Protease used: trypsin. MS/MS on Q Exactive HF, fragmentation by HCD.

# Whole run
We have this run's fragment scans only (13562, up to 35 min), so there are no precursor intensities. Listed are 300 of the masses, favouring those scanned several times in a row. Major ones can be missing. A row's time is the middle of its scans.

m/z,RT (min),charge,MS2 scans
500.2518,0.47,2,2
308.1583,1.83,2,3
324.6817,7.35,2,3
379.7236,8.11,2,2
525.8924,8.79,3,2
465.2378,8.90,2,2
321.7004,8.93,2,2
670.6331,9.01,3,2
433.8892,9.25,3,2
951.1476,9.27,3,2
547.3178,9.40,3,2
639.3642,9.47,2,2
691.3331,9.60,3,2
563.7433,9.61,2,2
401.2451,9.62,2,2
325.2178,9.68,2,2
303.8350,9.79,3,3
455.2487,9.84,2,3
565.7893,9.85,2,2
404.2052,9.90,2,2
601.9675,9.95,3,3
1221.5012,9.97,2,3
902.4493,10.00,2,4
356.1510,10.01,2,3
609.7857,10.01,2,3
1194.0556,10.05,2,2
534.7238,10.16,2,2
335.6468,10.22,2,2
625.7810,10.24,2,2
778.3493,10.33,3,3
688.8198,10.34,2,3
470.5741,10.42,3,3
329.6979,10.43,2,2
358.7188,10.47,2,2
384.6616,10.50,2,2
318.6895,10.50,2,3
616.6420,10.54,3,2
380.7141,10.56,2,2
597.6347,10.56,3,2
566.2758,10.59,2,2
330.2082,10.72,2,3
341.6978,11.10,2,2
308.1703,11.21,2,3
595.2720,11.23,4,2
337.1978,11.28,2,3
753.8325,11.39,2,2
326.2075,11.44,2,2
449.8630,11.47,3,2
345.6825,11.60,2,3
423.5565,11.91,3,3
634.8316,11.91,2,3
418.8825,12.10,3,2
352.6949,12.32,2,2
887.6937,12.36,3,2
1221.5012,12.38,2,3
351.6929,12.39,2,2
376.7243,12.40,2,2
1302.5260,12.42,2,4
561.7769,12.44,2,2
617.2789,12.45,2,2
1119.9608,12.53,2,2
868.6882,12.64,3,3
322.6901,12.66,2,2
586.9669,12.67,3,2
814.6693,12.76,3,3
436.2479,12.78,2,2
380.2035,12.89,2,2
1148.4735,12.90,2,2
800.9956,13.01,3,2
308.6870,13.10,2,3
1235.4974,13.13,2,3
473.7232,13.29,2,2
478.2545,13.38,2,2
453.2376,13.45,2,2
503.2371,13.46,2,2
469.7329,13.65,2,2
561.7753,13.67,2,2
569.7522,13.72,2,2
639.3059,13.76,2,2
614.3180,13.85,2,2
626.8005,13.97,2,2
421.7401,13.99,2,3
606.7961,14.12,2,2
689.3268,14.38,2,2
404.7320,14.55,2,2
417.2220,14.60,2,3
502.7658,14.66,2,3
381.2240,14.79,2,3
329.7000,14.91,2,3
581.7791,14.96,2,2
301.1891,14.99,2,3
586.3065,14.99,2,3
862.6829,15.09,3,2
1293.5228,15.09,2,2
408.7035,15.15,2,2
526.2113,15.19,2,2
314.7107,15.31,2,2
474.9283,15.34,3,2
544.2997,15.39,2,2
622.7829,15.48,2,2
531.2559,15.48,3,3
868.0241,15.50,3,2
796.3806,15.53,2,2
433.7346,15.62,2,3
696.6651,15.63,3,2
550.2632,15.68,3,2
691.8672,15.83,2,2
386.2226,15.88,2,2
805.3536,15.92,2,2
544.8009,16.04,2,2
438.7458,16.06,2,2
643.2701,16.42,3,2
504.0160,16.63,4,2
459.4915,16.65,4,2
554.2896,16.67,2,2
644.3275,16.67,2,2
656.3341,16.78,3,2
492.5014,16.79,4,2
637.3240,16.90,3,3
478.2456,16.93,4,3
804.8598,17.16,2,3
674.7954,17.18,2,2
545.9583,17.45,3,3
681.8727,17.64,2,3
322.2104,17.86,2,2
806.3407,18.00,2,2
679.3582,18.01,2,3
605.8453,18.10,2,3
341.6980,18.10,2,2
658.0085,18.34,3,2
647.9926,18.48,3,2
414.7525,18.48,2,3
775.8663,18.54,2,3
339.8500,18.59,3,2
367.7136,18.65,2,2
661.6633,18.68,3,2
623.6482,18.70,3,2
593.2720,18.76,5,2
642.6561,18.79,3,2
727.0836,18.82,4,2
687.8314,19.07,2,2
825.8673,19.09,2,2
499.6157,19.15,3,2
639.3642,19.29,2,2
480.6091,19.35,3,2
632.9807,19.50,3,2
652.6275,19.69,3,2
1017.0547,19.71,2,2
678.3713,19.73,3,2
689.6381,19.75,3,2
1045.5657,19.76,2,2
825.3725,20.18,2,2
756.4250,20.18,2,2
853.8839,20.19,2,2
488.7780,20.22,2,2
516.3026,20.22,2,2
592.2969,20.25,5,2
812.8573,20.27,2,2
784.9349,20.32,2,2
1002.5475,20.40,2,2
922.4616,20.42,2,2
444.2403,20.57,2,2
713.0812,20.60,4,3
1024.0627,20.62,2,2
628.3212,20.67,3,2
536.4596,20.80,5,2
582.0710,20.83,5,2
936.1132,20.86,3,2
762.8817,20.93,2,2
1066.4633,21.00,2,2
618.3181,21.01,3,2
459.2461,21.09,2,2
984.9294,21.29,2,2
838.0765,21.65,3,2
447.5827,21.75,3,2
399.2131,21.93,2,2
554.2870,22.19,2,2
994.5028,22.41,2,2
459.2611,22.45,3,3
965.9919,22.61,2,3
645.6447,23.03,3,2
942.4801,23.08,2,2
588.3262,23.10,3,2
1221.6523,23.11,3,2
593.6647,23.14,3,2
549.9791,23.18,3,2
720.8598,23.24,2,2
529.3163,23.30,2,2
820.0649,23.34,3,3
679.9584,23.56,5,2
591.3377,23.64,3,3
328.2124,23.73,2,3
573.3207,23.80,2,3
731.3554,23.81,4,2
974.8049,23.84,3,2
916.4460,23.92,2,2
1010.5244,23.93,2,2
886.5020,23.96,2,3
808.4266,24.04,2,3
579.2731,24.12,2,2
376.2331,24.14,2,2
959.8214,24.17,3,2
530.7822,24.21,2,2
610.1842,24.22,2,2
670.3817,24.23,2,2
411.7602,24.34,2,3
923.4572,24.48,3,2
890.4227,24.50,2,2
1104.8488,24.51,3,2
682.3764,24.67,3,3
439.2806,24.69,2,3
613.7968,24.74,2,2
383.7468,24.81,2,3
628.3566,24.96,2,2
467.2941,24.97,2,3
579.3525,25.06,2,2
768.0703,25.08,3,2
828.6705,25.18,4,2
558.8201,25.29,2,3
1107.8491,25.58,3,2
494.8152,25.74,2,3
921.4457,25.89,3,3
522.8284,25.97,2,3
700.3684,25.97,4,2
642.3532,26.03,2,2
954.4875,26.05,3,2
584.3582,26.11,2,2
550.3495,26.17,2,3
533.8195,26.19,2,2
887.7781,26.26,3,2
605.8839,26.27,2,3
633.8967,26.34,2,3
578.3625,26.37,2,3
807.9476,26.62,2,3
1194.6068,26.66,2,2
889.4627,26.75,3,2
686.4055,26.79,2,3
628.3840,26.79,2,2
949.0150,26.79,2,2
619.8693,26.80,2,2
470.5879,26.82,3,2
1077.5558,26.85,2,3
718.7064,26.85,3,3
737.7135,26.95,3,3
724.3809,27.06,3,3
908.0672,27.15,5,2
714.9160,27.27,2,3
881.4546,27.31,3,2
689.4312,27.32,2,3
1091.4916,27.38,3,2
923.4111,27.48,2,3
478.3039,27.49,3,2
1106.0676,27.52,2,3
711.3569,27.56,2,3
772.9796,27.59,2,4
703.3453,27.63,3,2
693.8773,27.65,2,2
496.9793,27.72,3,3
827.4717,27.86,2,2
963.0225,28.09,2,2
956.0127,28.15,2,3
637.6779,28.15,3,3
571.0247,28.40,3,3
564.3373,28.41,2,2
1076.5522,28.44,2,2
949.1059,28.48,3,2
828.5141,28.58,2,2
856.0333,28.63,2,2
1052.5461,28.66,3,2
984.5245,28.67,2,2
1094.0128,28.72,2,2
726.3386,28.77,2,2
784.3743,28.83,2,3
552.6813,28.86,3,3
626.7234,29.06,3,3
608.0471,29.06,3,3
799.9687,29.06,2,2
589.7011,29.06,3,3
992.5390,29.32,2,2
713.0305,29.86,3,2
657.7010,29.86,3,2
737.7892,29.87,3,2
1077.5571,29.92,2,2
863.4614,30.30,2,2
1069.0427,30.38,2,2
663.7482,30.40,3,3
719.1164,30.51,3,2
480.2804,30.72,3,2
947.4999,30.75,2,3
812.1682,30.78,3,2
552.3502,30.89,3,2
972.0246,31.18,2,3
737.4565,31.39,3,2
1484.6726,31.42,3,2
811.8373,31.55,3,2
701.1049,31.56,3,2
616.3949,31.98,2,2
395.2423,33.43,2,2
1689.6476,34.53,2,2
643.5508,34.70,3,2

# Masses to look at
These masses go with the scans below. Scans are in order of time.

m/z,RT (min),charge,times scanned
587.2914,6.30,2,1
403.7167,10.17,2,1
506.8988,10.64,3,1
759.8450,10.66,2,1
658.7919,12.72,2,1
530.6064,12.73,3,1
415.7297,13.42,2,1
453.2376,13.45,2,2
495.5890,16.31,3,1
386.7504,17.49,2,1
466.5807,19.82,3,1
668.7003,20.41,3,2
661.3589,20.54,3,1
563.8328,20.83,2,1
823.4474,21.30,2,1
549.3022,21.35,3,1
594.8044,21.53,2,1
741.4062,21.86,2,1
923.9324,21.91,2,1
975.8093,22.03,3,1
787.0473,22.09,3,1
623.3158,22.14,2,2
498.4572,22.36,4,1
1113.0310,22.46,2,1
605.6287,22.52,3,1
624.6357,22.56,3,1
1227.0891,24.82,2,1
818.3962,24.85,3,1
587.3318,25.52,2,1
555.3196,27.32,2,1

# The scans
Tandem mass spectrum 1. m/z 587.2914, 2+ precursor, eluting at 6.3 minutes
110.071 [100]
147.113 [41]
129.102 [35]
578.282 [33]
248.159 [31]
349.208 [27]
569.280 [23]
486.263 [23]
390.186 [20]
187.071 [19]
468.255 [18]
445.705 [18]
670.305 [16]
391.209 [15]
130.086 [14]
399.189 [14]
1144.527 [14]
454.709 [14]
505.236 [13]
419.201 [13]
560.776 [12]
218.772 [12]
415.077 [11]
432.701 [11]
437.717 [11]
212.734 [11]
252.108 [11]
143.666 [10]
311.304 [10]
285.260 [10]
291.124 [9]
Labelled peaks: none
Possible identities: not identified

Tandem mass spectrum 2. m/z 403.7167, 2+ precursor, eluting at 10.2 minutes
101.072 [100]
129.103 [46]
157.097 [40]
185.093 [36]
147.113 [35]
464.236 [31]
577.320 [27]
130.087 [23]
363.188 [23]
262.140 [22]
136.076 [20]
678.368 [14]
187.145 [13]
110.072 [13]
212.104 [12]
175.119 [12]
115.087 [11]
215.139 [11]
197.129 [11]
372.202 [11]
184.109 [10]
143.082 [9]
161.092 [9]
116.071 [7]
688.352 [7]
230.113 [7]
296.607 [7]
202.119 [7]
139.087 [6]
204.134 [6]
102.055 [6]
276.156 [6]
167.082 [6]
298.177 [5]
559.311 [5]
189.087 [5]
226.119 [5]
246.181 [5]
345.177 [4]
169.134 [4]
Labelled peaks: 147.113 -> y1, 262.140 -> y2, 363.188 -> y3, 464.236 -> y4, 577.320 -> y5, 678.368 -> y6, 230.113 -> b2, 129.103 -> y1-H2O, 130.087 -> y1-NH3, 345.177 -> y3-H2O, 559.311 -> y5-H2O, 212.104 -> b2-H2O, 101.072 -> a1, 202.119 -> a2, 187.145 -> internal TL-CO, 197.129 -> internal TL-H2O, 215.139 -> internal TL
Possible identities:
* (cam)-ATLTTDK 90%

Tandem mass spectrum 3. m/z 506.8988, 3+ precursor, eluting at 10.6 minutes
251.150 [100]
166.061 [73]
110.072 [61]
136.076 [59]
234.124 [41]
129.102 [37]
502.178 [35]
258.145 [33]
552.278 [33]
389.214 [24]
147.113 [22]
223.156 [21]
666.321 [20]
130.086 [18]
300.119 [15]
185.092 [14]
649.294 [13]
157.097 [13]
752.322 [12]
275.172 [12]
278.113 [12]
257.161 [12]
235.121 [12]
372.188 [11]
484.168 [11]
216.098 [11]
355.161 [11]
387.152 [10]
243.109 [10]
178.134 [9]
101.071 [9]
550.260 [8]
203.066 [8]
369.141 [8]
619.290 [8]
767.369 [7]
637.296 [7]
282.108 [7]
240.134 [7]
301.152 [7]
Labelled peaks: 147.113 -> y1, 275.172 -> y2, 389.214 -> y3, 552.278 -> y4, 666.321 -> y5, 767.369 -> y6, 251.150 -> b2, 550.260 -> b5, 637.296 -> b6, 752.322 -> b7, 129.102 -> y1-H2O, 130.086 -> y1-NH3, 257.161 -> y2-H2O, 258.145 -> y2-NH3, 372.188 -> y3-NH3, 649.294 -> y5-NH3, 619.290 -> b6-H2O, 223.156 -> a2, 157.097 -> internal PS-CO, 185.092 -> internal PS, 203.066 -> internal SD, 216.098 -> internal TN, 235.121 -> internal HP, 243.109 -> internal NQ, 278.113 -> internal NY, 282.108 -> internal PSD-H2O, 300.119 -> internal PSD, 387.152 -> internal PSDS, 502.178 -> internal PSDSD, 101.071 -> imm. Q, 110.072 -> imm. H, 136.076 -> imm. Y
Possible identities:
* IHPSDSDTNYNQK 99%

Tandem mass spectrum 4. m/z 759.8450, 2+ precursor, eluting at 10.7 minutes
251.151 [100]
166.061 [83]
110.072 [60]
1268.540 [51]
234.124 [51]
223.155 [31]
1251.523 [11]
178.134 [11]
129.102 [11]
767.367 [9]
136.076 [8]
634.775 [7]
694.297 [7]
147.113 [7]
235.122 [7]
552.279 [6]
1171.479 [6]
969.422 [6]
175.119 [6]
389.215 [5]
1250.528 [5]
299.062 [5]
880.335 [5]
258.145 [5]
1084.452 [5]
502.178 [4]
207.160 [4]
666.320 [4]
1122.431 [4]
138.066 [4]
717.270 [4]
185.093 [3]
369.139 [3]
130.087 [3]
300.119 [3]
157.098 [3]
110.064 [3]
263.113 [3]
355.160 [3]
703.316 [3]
Same neutral mass as scan 3, at another charge and at about the same time. The peaks in common include scan 3's b2, y1, y3, y4, y5 and y6.
Labelled peaks: 147.113 -> y1, 389.215 -> y3, 552.279 -> y4, 666.320 -> y5, 767.367 -> y6, 969.422 -> y8, 1084.452 -> y9, 1171.479 -> y10, 1268.540 -> y11, 634.775 -> y11++, 251.151 -> b2, 129.102 -> y1-H2O, 130.087 -> y1-NH3, 258.145 -> y2-NH3, 1250.528 -> y11-H2O, 1251.523 -> y11-NH3, 694.297 -> y12-H2O++, 223.155 -> a2, 157.098 -> internal PS-CO, 185.093 -> internal PS, 300.119 -> internal PSD, 502.178 -> internal PSDSD, 110.072 -> imm. H, 136.076 -> imm. Y
Possible identities:
* IHPSDSDTNYNQK 99%

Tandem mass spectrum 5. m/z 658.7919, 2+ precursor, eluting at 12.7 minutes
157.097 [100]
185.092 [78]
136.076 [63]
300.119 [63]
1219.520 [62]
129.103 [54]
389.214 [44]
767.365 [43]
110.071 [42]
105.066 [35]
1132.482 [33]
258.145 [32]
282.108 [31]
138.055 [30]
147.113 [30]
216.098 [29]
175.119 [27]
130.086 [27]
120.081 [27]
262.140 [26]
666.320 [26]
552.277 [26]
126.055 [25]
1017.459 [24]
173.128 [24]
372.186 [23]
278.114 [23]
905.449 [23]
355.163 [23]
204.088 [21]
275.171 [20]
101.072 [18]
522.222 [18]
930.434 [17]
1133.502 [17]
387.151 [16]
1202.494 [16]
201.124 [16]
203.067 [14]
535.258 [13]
Labelled peaks: 147.113 -> y1, 275.171 -> y2, 389.214 -> y3, 552.277 -> y4, 666.320 -> y5, 767.365 -> y6, 930.434 -> y7, 1017.459 -> y8, 1132.482 -> y9, 1219.520 -> y10, 185.092 -> b2, 300.119 -> b3, 387.151 -> b4, 129.103 -> y1-H2O, 130.086 -> y1-NH3, 258.145 -> y2-NH3, 372.186 -> y3-NH3, 1202.494 -> y10-NH3, 282.108 -> b3-H2O, 157.097 -> a2, 203.067 -> internal SD, 216.098 -> internal TN, 278.114 -> internal NY, 101.072 -> imm. Q, 136.076 -> imm. Y
Possible identities:
* PSDSYTNYNQK 99%

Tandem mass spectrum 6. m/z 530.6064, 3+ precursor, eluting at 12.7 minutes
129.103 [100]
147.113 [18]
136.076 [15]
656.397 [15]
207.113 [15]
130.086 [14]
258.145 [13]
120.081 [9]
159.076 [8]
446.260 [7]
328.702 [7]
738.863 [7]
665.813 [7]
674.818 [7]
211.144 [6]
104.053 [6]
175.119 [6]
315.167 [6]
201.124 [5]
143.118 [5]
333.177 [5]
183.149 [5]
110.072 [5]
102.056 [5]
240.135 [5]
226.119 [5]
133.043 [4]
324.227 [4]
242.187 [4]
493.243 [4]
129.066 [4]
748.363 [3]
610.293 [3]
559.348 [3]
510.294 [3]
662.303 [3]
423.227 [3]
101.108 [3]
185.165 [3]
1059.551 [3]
Labelled peaks: 147.113 -> y1, 333.177 -> y2, 446.260 -> y3, 559.348 -> y4, 656.397 -> y5, 328.702 -> y5++, 1059.551 -> y8, 610.293 -> y9++, 674.818 -> y10++, 738.863 -> y11++, 242.187 -> b2, 129.103 -> y1-H2O, 130.086 -> y1-NH3, 315.167 -> y2-H2O, 665.813 -> y10-H2O++, 324.227 -> internal PLL, 510.294 -> internal PLLE(cam), 101.108 -> imm. K, 102.056 -> imm. E, 133.043 -> imm. C(cam)
Possible identities:
* LKEC(cam)C(cam)DKPLLE(cam)K 90%

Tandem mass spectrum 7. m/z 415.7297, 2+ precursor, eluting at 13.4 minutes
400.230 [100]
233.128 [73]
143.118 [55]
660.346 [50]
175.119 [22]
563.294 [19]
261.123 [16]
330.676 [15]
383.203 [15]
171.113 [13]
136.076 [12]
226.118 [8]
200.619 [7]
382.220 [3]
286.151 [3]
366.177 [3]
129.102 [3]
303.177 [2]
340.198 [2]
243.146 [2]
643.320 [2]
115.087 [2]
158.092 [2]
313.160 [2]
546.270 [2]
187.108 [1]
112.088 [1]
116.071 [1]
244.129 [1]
Labelled peaks: 175.119 -> y1, 303.177 -> y2, 400.230 -> y3, 563.294 -> y4, 660.346 -> y5, 330.676 -> y5++, 171.113 -> b2, 158.092 -> y1-NH3, 286.151 -> y2-NH3, 382.220 -> y3-H2O, 383.203 -> y3-NH3, 546.270 -> y4-NH3, 643.320 -> y5-NH3, 143.118 -> a2, 226.118 -> internal PQ, 233.128 -> internal PY-CO, 261.123 -> internal PY, 112.088 -> imm. R-NH3, 136.076 -> imm. Y
Possible identities:
* AVPYPQR 90%

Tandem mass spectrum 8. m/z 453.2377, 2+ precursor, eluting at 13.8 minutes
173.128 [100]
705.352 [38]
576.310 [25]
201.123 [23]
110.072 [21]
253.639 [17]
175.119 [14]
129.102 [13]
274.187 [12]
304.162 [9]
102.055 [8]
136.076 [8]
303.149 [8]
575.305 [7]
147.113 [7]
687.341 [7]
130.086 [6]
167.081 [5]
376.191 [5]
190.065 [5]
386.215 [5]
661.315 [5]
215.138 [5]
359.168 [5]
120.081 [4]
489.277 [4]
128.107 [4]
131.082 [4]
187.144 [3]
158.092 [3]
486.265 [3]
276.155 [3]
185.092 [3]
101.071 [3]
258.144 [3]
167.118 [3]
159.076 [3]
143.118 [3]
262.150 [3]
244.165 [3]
Labelled peaks: 175.119 -> y1, 262.150 -> y2, 376.191 -> y3, 489.277 -> y4, 576.310 -> y5, 705.352 -> y6, 201.123 -> b2, 158.092 -> y1-NH3, 359.168 -> y3-NH3, 687.341 -> y6-H2O, 173.128 -> a2, 102.055 -> imm. E
Possible identities:
* SLESINSR 98%

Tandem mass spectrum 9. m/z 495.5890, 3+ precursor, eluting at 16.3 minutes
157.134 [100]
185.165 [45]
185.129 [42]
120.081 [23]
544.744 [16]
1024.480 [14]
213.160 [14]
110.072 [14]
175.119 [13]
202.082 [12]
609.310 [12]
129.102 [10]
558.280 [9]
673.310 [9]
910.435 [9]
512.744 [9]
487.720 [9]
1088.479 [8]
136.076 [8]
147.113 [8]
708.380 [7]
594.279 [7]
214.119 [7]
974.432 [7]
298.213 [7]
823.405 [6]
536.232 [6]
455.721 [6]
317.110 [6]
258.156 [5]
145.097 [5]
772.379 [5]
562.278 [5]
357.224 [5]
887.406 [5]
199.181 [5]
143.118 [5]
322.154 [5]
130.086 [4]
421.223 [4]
Labelled peaks: none
Possible identities: none found

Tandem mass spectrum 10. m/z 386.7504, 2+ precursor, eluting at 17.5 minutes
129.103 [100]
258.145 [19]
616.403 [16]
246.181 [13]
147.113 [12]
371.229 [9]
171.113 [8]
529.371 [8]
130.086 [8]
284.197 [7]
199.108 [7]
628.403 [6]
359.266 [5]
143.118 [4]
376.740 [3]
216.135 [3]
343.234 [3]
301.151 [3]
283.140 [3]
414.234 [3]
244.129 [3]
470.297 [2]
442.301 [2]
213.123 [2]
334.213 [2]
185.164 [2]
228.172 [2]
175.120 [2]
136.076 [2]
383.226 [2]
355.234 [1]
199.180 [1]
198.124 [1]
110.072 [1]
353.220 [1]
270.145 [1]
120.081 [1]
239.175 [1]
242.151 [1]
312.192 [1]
Labelled peaks: 147.113 -> y1, 246.181 -> y2, 359.266 -> y3, 529.371 -> y5, 616.403 -> y6, 244.129 -> b2, 301.151 -> b3, 414.234 -> b4, 130.086 -> y1-NH3, 228.172 -> y2-H2O, 283.140 -> b3-H2O, 129.103 -> a1, 216.135 -> a2, 143.118 -> internal GI-CO, 171.113 -> internal GI, 258.145 -> internal SGI, 284.197 -> internal GIL, 371.229 -> internal SGIL
Possible identities:
* (cam)-VSGILVK 90%

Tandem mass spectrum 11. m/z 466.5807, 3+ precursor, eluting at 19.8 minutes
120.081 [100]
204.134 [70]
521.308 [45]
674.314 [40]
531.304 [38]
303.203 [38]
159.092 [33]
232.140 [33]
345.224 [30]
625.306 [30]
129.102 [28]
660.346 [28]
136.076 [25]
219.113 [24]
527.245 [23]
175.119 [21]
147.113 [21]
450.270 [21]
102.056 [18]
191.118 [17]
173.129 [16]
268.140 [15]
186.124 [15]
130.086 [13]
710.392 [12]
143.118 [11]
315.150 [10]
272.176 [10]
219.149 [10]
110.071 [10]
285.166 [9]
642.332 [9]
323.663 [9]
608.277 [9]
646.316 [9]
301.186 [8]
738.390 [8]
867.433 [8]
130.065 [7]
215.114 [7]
Labelled peaks: 175.119 -> y1, 232.140 -> y2, 345.224 -> y3, 531.304 -> y4, 660.346 -> y5, 625.306 -> b6, 738.390 -> b7, 867.433 -> b8, 215.114 -> y2-NH3, 642.332 -> y5-H2O, 608.277 -> b6-NH3, 710.392 -> a7, 102.056 -> imm. E, 110.071 -> imm. H, 159.092 -> imm. W
Possible identities:
* QSHGKSLEWIGR 99%

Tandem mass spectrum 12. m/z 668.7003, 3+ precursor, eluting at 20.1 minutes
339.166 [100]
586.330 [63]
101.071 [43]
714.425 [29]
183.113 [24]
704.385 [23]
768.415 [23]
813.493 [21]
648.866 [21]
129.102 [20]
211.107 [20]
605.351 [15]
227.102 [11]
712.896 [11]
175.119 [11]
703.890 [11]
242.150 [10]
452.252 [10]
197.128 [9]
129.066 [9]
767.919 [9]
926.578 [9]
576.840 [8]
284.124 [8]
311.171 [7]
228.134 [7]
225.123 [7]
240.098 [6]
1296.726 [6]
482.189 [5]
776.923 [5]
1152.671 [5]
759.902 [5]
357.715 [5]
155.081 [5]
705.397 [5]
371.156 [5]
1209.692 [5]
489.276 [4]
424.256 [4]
Labelled peaks: 1296.726 -> y13, 648.866 -> y13++, 704.385 -> y14++, 768.415 -> y15++, 228.134 -> b2, 129.102 -> y1-H2O, 759.902 -> y15-NH3++, 211.107 -> b2-NH3, 339.166 -> b3-NH3, 452.252 -> b4-NH3, 101.071 -> a1, 129.066 -> internal GA, 155.081 -> internal PG, 240.098 -> internal QQ(-nh3), 242.150 -> internal QL
Possible identities:
* QVQLQQ(-nh3)PGAELVRPGSSVK 15%
* QVQLQ(-nh3)QPGAELVRPGSSVK 10%
* QVQ(-nh3)LQQPGAELVRPGSSVK 10%

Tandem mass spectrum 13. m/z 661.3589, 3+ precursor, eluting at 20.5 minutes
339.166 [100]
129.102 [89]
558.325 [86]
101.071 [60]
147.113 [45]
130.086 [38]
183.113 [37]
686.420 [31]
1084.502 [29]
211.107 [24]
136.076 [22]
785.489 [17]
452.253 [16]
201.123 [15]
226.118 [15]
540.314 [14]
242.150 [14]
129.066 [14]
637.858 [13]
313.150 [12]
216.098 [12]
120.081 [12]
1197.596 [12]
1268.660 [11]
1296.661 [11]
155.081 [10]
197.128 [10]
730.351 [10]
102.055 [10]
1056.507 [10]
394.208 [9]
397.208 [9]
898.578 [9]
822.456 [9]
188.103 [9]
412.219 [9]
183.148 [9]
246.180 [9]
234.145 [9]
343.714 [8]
Labelled peaks: none
Possible identities: none found

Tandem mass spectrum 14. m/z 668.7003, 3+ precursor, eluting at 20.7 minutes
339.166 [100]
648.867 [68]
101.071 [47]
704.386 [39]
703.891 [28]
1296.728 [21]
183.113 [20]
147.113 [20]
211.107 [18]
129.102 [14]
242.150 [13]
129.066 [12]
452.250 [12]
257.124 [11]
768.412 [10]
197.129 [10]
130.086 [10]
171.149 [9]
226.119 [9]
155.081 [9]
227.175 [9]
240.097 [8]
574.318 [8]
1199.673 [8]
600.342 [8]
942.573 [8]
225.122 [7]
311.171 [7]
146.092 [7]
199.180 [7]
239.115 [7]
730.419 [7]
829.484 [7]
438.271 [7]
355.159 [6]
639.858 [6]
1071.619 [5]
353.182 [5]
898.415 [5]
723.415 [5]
Labelled peaks: 147.113 -> y1, 574.318 -> y6, 730.419 -> y7, 829.484 -> y8, 942.573 -> y9, 1071.619 -> y10, 1199.673 -> y12, 600.342 -> y12++, 1296.728 -> y13, 648.867 -> y13++, 211.107 -> b2, 339.166 -> b3, 452.250 -> b4, 129.102 -> y1-H2O, 130.086 -> y1-NH3, 639.858 -> y13-H2O++, 703.891 -> y14-H2O++, 704.386 -> y14-NH3++, 768.412 -> y15-NH3++, 183.113 -> a2, 311.171 -> a3, 129.066 -> internal GA, 155.081 -> internal PG, 226.119 -> internal QP, 242.150 -> internal QL, 257.124 -> internal QQ, 355.159 -> internal PGAE, 101.071 -> imm. Q
Possible identities:
* (pyro)-QVQLQQPGAELVRPGSSVK 99%

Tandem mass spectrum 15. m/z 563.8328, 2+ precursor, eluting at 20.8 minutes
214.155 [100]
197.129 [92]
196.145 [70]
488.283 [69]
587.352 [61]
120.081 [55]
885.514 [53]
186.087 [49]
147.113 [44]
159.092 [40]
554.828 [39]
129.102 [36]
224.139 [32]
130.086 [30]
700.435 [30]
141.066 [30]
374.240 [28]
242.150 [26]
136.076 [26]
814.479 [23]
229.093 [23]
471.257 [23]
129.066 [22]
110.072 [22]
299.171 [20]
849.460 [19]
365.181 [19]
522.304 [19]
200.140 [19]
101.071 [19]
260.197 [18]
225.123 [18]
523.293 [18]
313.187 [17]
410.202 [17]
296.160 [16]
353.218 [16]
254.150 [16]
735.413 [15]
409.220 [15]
Labelled peaks: 147.113 -> y1, 260.197 -> y2, 374.240 -> y3, 488.283 -> y4, 587.352 -> y5, 700.435 -> y6, 814.479 -> y7, 885.514 -> y8, 242.150 -> b2, 313.187 -> b3, 129.102 -> y1-H2O, 130.086 -> y1-NH3, 471.257 -> y4-NH3, 224.139 -> b2-H2O, 225.123 -> b2-NH3, 296.160 -> b3-NH3, 409.220 -> b4-H2O, 410.202 -> b4-NH3, 522.304 -> b5-H2O, 523.293 -> b5-NH3, 735.413 -> b7-H2O, 849.460 -> b8-H2O, 101.071 -> a1, 214.155 -> a2, 554.828 -> prec-H2O++, 186.087 -> internal AN, 229.093 -> internal NN, 299.171 -> internal LAN
Possible identities:
* QLANLVNNLK 99%

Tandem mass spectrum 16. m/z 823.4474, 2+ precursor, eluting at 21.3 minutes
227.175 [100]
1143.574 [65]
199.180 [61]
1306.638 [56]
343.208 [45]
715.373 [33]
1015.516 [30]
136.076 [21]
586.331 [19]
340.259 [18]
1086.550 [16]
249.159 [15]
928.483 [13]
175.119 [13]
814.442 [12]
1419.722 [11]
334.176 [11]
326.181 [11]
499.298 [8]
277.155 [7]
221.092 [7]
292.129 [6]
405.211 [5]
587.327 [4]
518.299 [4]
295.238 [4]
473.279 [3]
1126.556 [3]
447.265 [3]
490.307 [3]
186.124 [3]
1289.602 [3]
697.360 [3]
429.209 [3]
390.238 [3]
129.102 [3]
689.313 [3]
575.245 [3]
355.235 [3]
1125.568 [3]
Labelled peaks: 175.119 -> y1, 343.208 -> y3, 499.298 -> y5, 586.331 -> y6, 715.373 -> y7, 814.442 -> y8, 928.483 -> y9, 1015.516 -> y10, 1086.550 -> y11, 1143.574 -> y12, 1306.638 -> y13, 1419.722 -> y14, 227.175 -> b2, 340.259 -> b3, 326.181 -> y3-NH3, 697.360 -> y7-H2O, 1125.568 -> y12-H2O, 1126.556 -> y12-NH3, 1289.602 -> y13-NH3, 199.180 -> a2, 221.092 -> internal YG, 249.159 -> internal IY-CO, 277.155 -> internal IY, 292.129 -> internal YGA, 334.176 -> internal IYG, 390.238 -> internal LIY, 405.211 -> internal IYGA, 136.076 -> imm. Y
Possible identities:
* LLIYGASNVESGVPAR 75%

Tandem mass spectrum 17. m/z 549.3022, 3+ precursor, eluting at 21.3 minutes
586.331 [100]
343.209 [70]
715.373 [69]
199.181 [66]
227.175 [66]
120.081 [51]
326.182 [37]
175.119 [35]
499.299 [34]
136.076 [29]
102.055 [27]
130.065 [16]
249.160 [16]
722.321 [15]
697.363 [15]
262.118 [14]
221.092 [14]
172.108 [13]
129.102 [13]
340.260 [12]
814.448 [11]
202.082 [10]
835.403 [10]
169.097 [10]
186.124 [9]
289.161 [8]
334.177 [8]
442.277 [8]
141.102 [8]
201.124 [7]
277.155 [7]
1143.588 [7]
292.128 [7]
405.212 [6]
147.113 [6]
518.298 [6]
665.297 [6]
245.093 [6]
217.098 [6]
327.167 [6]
Labelled peaks: 175.119 -> y1, 343.209 -> y3, 172.108 -> y3++, 442.277 -> y4, 499.299 -> y5, 586.331 -> y6, 715.373 -> y7, 814.448 -> y8, 227.175 -> b2, 340.260 -> b3, 326.182 -> y3-NH3, 697.363 -> y7-H2O, 199.181 -> a2, 141.102 -> internal PA-CO, 169.097 -> internal PA, 202.082 -> internal SN, 221.092 -> internal YG, 249.160 -> internal IY-CO, 277.155 -> internal IY, 292.128 -> internal YGA, 334.177 -> internal IYG, 405.212 -> internal IYGA, 102.055 -> imm. E, 136.076 -> imm. Y
Possible identities:
* LLIYGASNVESGVPAR 75%

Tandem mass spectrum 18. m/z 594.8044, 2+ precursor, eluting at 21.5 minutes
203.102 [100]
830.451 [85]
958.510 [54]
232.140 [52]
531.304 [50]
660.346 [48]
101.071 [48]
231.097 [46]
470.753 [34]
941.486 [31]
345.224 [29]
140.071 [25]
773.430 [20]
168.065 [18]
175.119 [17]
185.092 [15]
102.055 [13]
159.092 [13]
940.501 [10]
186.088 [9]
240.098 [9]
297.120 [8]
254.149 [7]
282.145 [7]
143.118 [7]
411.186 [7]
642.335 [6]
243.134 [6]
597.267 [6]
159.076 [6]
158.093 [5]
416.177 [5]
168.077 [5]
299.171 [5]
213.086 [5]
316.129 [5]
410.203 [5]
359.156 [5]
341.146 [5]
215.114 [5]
Labelled peaks: 175.119 -> y1, 232.140 -> y2, 345.224 -> y3, 531.304 -> y4, 660.346 -> y5, 773.430 -> y6, 830.451 -> y7, 958.510 -> y8, 231.097 -> b2, 359.156 -> b3, 416.177 -> b4, 158.093 -> y1-NH3, 215.114 -> y2-NH3, 642.335 -> y5-H2O, 940.501 -> y8-H2O, 941.486 -> y8-NH3, 470.753 -> y8-H2O++, 213.086 -> b2-H2O, 341.146 -> b3-H2O, 203.102 -> a2, 186.088 -> internal QG, 243.134 -> internal LE, 299.171 -> internal QGL, 316.129 -> internal EW, 101.071 -> imm. Q, 102.055 -> imm. E, 159.092 -> imm. W
Possible identities:
* TEQGLEWIGR 99%

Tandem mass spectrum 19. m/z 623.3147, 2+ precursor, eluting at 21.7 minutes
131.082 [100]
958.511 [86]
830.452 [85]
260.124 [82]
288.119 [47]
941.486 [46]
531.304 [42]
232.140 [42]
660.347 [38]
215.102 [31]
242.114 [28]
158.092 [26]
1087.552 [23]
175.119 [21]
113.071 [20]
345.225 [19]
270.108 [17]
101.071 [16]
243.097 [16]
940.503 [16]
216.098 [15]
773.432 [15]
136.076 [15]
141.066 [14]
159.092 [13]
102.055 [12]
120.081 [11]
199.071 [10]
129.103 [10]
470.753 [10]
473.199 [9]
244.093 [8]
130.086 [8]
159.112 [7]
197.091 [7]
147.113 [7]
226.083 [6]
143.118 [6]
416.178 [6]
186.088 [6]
Compared with scan 18, the neutral mass is about 57.02 Da heavier. Shared peaks include that scan's y1, y2, y3, y4, y5, y6, y7 and y8. Shifted by that mass: scan 18's b2 to 288.119, b3 to 416.178, b4 to 473.199.
Labelled peaks: 175.119 -> y1, 232.140 -> y2, 345.225 -> y3, 531.304 -> y4, 660.347 -> y5, 773.432 -> y6, 830.452 -> y7, 958.511 -> y8, 1087.552 -> y9, 288.119 -> b2, 416.178 -> b3, 473.199 -> b4, 158.092 -> y1-NH3, 940.503 -> y8-H2O, 941.486 -> y8-NH3, 470.753 -> y8-H2O++, 270.108 -> b2-H2O, 131.082 -> a1, 260.124 -> a2, 186.088 -> internal QG, 101.071 -> imm. Q, 102.055 -> imm. E, 159.092 -> imm. W
Possible identities:
* (cam)-TEQGLEWIGR 80%

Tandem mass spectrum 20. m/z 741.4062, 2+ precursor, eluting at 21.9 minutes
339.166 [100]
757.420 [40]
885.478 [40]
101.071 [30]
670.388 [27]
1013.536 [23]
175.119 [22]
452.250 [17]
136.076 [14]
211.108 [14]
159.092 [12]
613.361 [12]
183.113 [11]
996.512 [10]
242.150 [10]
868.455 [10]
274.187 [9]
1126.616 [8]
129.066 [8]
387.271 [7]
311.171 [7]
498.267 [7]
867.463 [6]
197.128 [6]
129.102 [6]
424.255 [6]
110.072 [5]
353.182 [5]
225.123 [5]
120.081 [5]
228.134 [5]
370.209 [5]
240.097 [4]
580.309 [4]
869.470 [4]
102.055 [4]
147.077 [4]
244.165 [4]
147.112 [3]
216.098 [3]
Labelled peaks: 175.119 -> y1, 274.187 -> y2, 387.271 -> y3, 613.361 -> y5, 670.388 -> y6, 757.420 -> y7, 885.478 -> y8, 1013.536 -> y9, 1126.616 -> y10, 228.134 -> b2, 370.209 -> y7-H2O++, 867.463 -> y8-H2O, 868.455 -> y8-NH3, 996.512 -> y9-NH3, 498.267 -> y9-H2O++, 211.108 -> b2-NH3, 339.166 -> b3-NH3, 452.250 -> b4-NH3, 580.309 -> b5-NH3, 101.071 -> a1, 216.098 -> internal QS, 242.150 -> internal QL, 102.055 -> imm. E
Possible identities:
* QVQLQQSGPELVR 99%

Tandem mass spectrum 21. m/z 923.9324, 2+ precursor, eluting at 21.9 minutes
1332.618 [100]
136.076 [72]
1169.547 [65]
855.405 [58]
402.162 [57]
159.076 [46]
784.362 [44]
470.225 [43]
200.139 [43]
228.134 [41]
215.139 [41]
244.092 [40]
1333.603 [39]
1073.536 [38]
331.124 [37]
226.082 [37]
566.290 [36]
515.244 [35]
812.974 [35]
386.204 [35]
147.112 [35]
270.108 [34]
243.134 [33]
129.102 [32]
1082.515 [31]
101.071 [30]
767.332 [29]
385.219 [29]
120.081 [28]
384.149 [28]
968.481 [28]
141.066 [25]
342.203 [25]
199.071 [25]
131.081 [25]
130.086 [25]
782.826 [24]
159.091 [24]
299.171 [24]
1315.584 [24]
Labelled peaks: 147.112 -> y1, 566.290 -> y4, 784.362 -> y5, 855.405 -> y6, 968.481 -> y7, 1082.515 -> y8, 1169.547 -> y9, 1332.618 -> y10, 159.076 -> b2, 402.162 -> b4, 515.244 -> b5, 129.102 -> y1-H2O, 130.086 -> y1-NH3, 385.219 -> y3-H2O, 386.204 -> y3-NH3, 767.332 -> y5-NH3, 1315.584 -> y10-NH3, 141.066 -> b2-H2O, 270.108 -> b3-H2O, 384.149 -> b4-H2O, 131.081 -> a2, 200.139 -> internal NI-CO, 226.082 -> internal EN-H2O, 228.134 -> internal NI, 244.092 -> internal EN, 299.171 -> internal NLA, 331.124 -> internal SEN, 101.071 -> imm. Q, 136.076 -> imm. Y, 159.091 -> imm. W
Possible identities:
* ASENIYSNLAW(diox)YQQK 90%

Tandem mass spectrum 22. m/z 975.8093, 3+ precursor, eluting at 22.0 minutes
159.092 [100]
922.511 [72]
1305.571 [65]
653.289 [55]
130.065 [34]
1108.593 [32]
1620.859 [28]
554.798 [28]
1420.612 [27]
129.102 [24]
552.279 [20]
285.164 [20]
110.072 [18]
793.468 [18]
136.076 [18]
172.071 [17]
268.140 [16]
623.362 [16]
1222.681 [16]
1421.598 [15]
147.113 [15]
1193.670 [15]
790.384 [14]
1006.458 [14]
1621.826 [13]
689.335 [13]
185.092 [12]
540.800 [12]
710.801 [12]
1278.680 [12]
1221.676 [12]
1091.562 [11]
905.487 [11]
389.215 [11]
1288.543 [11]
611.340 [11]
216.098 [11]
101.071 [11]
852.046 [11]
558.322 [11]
Labelled peaks: 147.113 -> y1, 389.215 -> y3, 552.279 -> y4, 689.335 -> y5, 790.384 -> y6, 1006.458 -> y8, 1305.571 -> y11, 653.289 -> y11++, 1420.612 -> y12, 710.801 -> y12++, 285.164 -> b2, 623.362 -> b5, 793.468 -> b7, 922.511 -> b8, 1108.593 -> b9, 554.798 -> b9++, 1221.676 -> b10, 611.340 -> b10++, 1278.680 -> b11, 1620.859 -> b14, 129.102 -> y1-H2O, 1288.543 -> y11-NH3, 268.140 -> b2-NH3, 905.487 -> b8-NH3, 1091.562 -> b9-NH3, 101.071 -> a1, 172.071 -> internal GN, 185.092 -> internal PS, 110.072 -> imm. H, 136.076 -> imm. Y, 159.092 -> imm. W, 1222.681 -> b10 isotope
Possible identities:
* QRPIQGLEWIGNIDPSDSETHYNQK 99%

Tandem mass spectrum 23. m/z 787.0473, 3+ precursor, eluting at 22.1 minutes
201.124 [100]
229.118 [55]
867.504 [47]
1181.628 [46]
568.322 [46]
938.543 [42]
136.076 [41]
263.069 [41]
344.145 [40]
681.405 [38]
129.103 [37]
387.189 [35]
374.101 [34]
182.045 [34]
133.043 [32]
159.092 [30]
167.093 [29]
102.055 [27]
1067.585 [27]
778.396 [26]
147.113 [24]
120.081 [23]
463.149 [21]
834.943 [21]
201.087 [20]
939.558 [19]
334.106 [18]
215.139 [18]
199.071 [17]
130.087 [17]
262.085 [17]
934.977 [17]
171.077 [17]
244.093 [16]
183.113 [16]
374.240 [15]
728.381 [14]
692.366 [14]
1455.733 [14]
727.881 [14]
Labelled peaks: 147.113 -> y1, 374.240 -> y3, 568.322 -> y4, 681.405 -> y5, 867.504 -> y7, 938.543 -> y8, 1067.585 -> y9, 1181.628 -> y10, 727.881 -> y12++, 778.396 -> y13++, 834.943 -> y14++, 934.977 -> y16++, 229.118 -> b2, 344.145 -> b3, 129.103 -> y1-H2O, 130.087 -> y1-NH3, 201.124 -> a2, 201.087 -> internal AE, 215.139 -> internal LT, 244.093 -> internal NE, 262.085 -> internal TC(cam), 263.069 -> internal DM(ox), 334.106 -> internal DM(ox)A, 387.189 -> internal EASV, 463.149 -> internal EDM(ox)A, 102.055 -> imm. E, 133.043 -> imm. C(cam), 728.381 -> y12++ isotope
Possible identities:
* VEDM(ox)AELTC(cam)LNEASVLH(cam)NLK 90%

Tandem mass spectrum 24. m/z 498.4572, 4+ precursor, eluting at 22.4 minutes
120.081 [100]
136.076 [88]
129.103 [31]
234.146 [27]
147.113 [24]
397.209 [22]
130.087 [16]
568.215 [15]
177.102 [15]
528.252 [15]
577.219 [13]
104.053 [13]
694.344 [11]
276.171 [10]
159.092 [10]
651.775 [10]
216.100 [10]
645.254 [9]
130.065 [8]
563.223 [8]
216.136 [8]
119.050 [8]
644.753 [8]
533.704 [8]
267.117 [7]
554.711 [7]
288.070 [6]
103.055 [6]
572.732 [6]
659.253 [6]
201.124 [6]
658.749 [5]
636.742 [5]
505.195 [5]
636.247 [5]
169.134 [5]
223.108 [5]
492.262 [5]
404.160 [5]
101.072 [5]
Labelled peaks: 147.113 -> y1, 234.146 -> y2, 397.209 -> y3, 528.252 -> y4, 568.215 -> y9++, 216.100 -> b2, 129.103 -> y1-H2O, 130.087 -> y1-NH3, 216.136 -> y2-H2O, 104.053 -> imm. M, 120.081 -> imm. F, 136.076 -> imm. Y
Possible identities:
* NTEPVLDSDGSYFMYSK and a calcium ion in place of two protons (+37.947 Da), position not fixed by the fragments 40%

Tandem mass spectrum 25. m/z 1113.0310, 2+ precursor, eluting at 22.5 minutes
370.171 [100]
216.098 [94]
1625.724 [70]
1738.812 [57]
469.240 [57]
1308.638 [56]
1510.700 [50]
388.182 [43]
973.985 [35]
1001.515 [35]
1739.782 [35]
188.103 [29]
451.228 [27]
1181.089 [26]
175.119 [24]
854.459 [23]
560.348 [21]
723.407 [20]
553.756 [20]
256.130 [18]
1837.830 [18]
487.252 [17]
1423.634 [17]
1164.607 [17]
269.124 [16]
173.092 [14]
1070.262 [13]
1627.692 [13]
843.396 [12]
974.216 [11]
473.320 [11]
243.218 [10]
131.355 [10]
Labelled peaks: 175.119 -> y1, 473.320 -> y3, 560.348 -> y4, 723.407 -> y5, 854.459 -> y6, 1001.515 -> y7, 1308.638 -> y10, 1510.700 -> y12, 1625.724 -> y13, 1738.812 -> y14, 216.098 -> b2, 388.182 -> b4, 487.252 -> b5, 269.124 -> b3-H2O, 370.171 -> b4-H2O, 469.240 -> b5-H2O, 188.103 -> a2, 173.092 -> internal TA
Possible identities:
* NTATVLDSDGSYFMYSK(cam)LR 75%

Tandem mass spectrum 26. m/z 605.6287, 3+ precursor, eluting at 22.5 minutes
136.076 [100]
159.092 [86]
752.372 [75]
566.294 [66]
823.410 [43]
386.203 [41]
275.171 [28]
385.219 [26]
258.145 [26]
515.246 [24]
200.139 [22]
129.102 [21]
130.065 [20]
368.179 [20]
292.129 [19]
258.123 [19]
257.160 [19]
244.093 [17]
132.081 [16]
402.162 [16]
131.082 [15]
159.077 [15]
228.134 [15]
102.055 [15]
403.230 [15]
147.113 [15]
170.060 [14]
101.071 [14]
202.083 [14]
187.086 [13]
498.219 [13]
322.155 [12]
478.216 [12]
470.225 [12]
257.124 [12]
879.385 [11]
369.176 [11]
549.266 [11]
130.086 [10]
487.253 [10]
Compared with scan 21, the neutral mass is about 31.99 Da lighter. Recurring here: that scan's b2, b4, b5, y1 and y4. Moved by the same mass: scan 21's y5 to 752.372, y6 to 823.410.
Labelled peaks: 147.113 -> y1, 275.171 -> y2, 403.230 -> y3, 566.294 -> y4, 752.372 -> y5, 823.410 -> y6, 159.077 -> b2, 402.162 -> b4, 515.246 -> b5, 879.385 -> b8, 129.102 -> y1-H2O, 130.086 -> y1-NH3, 257.160 -> y2-H2O, 258.145 -> y2-NH3, 385.219 -> y3-H2O, 386.203 -> y3-NH3, 549.266 -> y4-NH3, 368.179 -> y5-NH3++, 498.219 -> b5-NH3, 131.082 -> a2, 487.253 -> a5, 200.139 -> internal NI-CO, 202.083 -> internal SN, 228.134 -> internal NI, 244.093 -> internal EN, 257.124 -> internal QQ, 258.123 -> internal AW, 292.129 -> internal YQ, 101.071 -> imm. Q, 102.055 -> imm. E, 136.076 -> imm. Y, 159.092 -> imm. W
Possible identities:
* ASENIYSNLAWYQQK 99%

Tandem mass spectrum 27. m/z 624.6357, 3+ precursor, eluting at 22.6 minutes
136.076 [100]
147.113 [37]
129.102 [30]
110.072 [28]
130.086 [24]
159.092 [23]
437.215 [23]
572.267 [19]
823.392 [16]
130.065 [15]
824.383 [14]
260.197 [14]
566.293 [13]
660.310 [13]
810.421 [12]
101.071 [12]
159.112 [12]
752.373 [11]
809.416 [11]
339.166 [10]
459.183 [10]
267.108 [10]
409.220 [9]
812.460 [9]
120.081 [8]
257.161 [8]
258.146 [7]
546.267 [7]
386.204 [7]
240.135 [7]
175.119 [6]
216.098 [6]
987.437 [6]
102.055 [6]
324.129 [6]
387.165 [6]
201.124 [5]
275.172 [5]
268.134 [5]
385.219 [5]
Compared with scan 26, the neutral mass is about 57.02 Da heavier. Recurring here: that scan's y1, y2, y4 and y5. Shifted by that mass: scan 26's b2 to 216.098, b4 to 459.183, b5 to 572.267.
Labelled peaks: 147.113 -> y1, 275.172 -> y2, 566.293 -> y4, 752.373 -> y5, 216.098 -> b2, 459.183 -> b4, 572.267 -> b5, 129.102 -> y1-H2O, 130.086 -> y1-NH3, 257.161 -> y2-H2O, 258.146 -> y2-NH3, 385.219 -> y3-H2O, 386.204 -> y3-NH3, 101.071 -> a1, 102.055 -> imm. E, 136.076 -> imm. Y, 159.092 -> imm. W
Possible identities:
* (cam)-ASENIYSNLAWYQQK 70%

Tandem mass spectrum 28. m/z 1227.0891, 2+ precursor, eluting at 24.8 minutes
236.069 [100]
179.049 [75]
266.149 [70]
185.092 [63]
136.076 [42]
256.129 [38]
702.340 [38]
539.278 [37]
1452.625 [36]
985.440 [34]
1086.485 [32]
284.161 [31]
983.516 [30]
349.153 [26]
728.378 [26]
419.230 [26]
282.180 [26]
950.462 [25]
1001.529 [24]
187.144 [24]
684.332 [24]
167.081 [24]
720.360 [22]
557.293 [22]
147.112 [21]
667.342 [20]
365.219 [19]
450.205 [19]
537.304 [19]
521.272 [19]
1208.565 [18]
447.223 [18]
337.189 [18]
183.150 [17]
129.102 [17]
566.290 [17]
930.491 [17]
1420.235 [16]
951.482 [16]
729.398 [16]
Labelled peaks: 179.049 -> y1, 236.069 -> y2, 349.153 -> y3, 450.205 -> y4, 1452.625 -> y15, 557.293 -> b6, 720.360 -> b7, 930.491 -> b9, 1001.529 -> b10, 185.092 -> b2-H2O, 256.129 -> b3-H2O, 539.278 -> b6-H2O, 702.340 -> b7-H2O, 983.516 -> b10-H2O, 266.149 -> internal PSV-H2O, 282.180 -> internal PLA, 284.161 -> internal PSV, 447.223 -> internal PSVY, 136.076 -> imm. Y
Possible identities:
* TTAPSVYPLAPVC(cam)GGTTGSSVTLGC(cam) 90%

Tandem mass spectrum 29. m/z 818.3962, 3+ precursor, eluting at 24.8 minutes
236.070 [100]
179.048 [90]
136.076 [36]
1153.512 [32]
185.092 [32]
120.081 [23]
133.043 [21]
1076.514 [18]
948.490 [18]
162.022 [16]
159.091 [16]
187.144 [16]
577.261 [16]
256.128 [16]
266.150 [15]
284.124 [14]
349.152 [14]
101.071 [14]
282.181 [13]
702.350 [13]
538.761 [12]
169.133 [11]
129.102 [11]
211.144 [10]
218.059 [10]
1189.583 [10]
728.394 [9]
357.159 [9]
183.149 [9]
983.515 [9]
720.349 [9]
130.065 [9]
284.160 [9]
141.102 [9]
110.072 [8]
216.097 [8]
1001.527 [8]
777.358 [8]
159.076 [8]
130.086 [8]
Same neutral mass as scan 28, at another charge and at about the same time. Recurring here: scan 28's b7, b10, y1, y2 and y3.
Labelled peaks: 179.048 -> y1, 236.070 -> y2, 349.152 -> y3, 720.349 -> b7, 1001.527 -> b10, 218.059 -> y2-H2O, 185.092 -> b2-H2O, 256.128 -> b3-H2O, 702.350 -> b7-H2O, 983.515 -> b10-H2O, 159.076 -> internal GT, 183.149 -> internal PL-CO, 211.144 -> internal PL, 216.097 -> internal GGT, 266.150 -> internal PSV-H2O, 282.181 -> internal PLA, 284.160 -> internal PSV, 357.159 -> internal PVC(cam), 133.043 -> imm. C(cam), 136.076 -> imm. Y
Possible identities:
* TTAPSVYPLAPVC(cam)GGTTGSSVTLGC(cam) 60%

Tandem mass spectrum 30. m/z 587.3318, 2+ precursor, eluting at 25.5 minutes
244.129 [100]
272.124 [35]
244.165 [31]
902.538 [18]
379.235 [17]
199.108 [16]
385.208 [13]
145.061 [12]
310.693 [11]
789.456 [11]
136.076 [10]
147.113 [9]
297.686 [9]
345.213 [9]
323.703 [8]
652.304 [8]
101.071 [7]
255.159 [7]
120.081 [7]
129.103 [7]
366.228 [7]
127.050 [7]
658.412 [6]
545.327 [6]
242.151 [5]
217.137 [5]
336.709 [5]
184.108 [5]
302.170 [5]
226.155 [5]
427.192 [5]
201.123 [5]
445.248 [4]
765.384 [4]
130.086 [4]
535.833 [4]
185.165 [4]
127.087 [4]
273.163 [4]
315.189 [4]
Labelled peaks: 147.113 -> y1, 244.165 -> y2, 345.213 -> y3, 545.327 -> y5, 658.412 -> y6, 789.456 -> y7, 902.538 -> y8, 272.124 -> b2, 385.208 -> b3, 129.103 -> y1-H2O, 130.086 -> y1-NH3, 226.155 -> y2-H2O, 145.061 -> a1, 244.129 -> a2, 199.108 -> internal TP, 201.123 -> internal IS, 302.170 -> internal SLT, 445.248 -> internal LMIS
Possible identities:
* (cam)-DVLMISLTPK 60%
* D(cam)VLMISLTPK 10%

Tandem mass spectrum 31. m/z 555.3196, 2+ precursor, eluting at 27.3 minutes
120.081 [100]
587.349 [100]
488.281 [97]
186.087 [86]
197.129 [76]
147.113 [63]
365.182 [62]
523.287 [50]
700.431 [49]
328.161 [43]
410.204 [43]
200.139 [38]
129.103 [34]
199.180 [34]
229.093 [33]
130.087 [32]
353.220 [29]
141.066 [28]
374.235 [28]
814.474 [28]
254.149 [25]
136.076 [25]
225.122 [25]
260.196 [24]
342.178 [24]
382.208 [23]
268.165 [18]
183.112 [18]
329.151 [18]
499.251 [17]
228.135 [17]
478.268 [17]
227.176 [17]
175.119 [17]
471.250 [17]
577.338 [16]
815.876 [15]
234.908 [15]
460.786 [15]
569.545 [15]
Against scan 15, this peptide measures about 17.03 Da lighter. The peaks in common include that scan's y1, y2, y3, y4, y5, y6 and y7. Moved by the same mass: scan 15's b2 to 225.122.
Labelled peaks: 147.113 -> y1, 260.196 -> y2, 374.235 -> y3, 488.281 -> y4, 587.349 -> y5, 700.431 -> y6, 814.474 -> y7, 225.122 -> b2, 410.204 -> b4, 523.287 -> b5, 129.103 -> y1-H2O, 130.087 -> y1-NH3, 471.250 -> y4-NH3, 197.129 -> a2, 268.165 -> a3, 382.208 -> a4, 186.087 -> internal AN, 200.139 -> internal NL-CO, 228.135 -> internal NL, 229.093 -> internal NN, 328.161 -> internal VNN, 342.178 -> internal NNL
Possible identities:
* (pyro)-QLANLVNNLK 99%

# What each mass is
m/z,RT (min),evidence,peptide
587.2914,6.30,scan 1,unknown
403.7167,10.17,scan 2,(cam)-ATLTTDK
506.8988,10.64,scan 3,IHPSDSDTNYNQK
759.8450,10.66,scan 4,IHPSDSDTNYNQK
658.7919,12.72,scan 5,PSDSYTNYNQK
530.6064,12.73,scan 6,LKEC(cam)C(cam)DKPLLE(cam)K
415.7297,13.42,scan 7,AVPYPQR
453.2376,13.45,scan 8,SLESINSR
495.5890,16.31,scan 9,unknown
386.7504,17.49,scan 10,(cam)-VSGILVK
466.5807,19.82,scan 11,QSHGKSLEWIGR
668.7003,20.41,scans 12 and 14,(pyro)-QVQLQQPGAELVRPGSSVK
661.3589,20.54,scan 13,unknown
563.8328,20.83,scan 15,QLANLVNNLK
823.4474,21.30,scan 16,LLIYGASNVESGVPAR (uncertain)
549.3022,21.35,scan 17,LLIYGASNVESGVPAR (uncertain)
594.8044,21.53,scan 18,TEQGLEWIGR
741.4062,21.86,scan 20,QVQLQQSGPELVR
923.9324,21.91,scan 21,ASENIYSNLAW(diox)YQQK
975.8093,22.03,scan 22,QRPIQGLEWIGNIDPSDSETHYNQK
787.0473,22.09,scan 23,VEDM(ox)AELTC(cam)LNEASVLH(cam)NLK
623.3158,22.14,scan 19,(cam)-TEQGLEWIGR (uncertain)
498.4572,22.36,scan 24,NTEPVLDSDGSYFMYSK + a calcium ion in place of two protons (+37.947 Da) (site open) (only a guess)
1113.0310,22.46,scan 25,NTATVLDSDGSYFMYSK(cam)LR (uncertain)
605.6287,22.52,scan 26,ASENIYSNLAWYQQK
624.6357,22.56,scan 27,(cam)-ASENIYSNLAWYQQK (uncertain)
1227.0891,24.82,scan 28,TTAPSVYPLAPVC(cam)GGTTGSSVTLGC(cam)
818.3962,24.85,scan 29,TTAPSVYPLAPVC(cam)GGTTGSSVTLGC(cam) (uncertain)
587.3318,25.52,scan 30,(cam)-DVLMISLTPK (uncertain)
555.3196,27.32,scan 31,(pyro)-QLANLVNNLK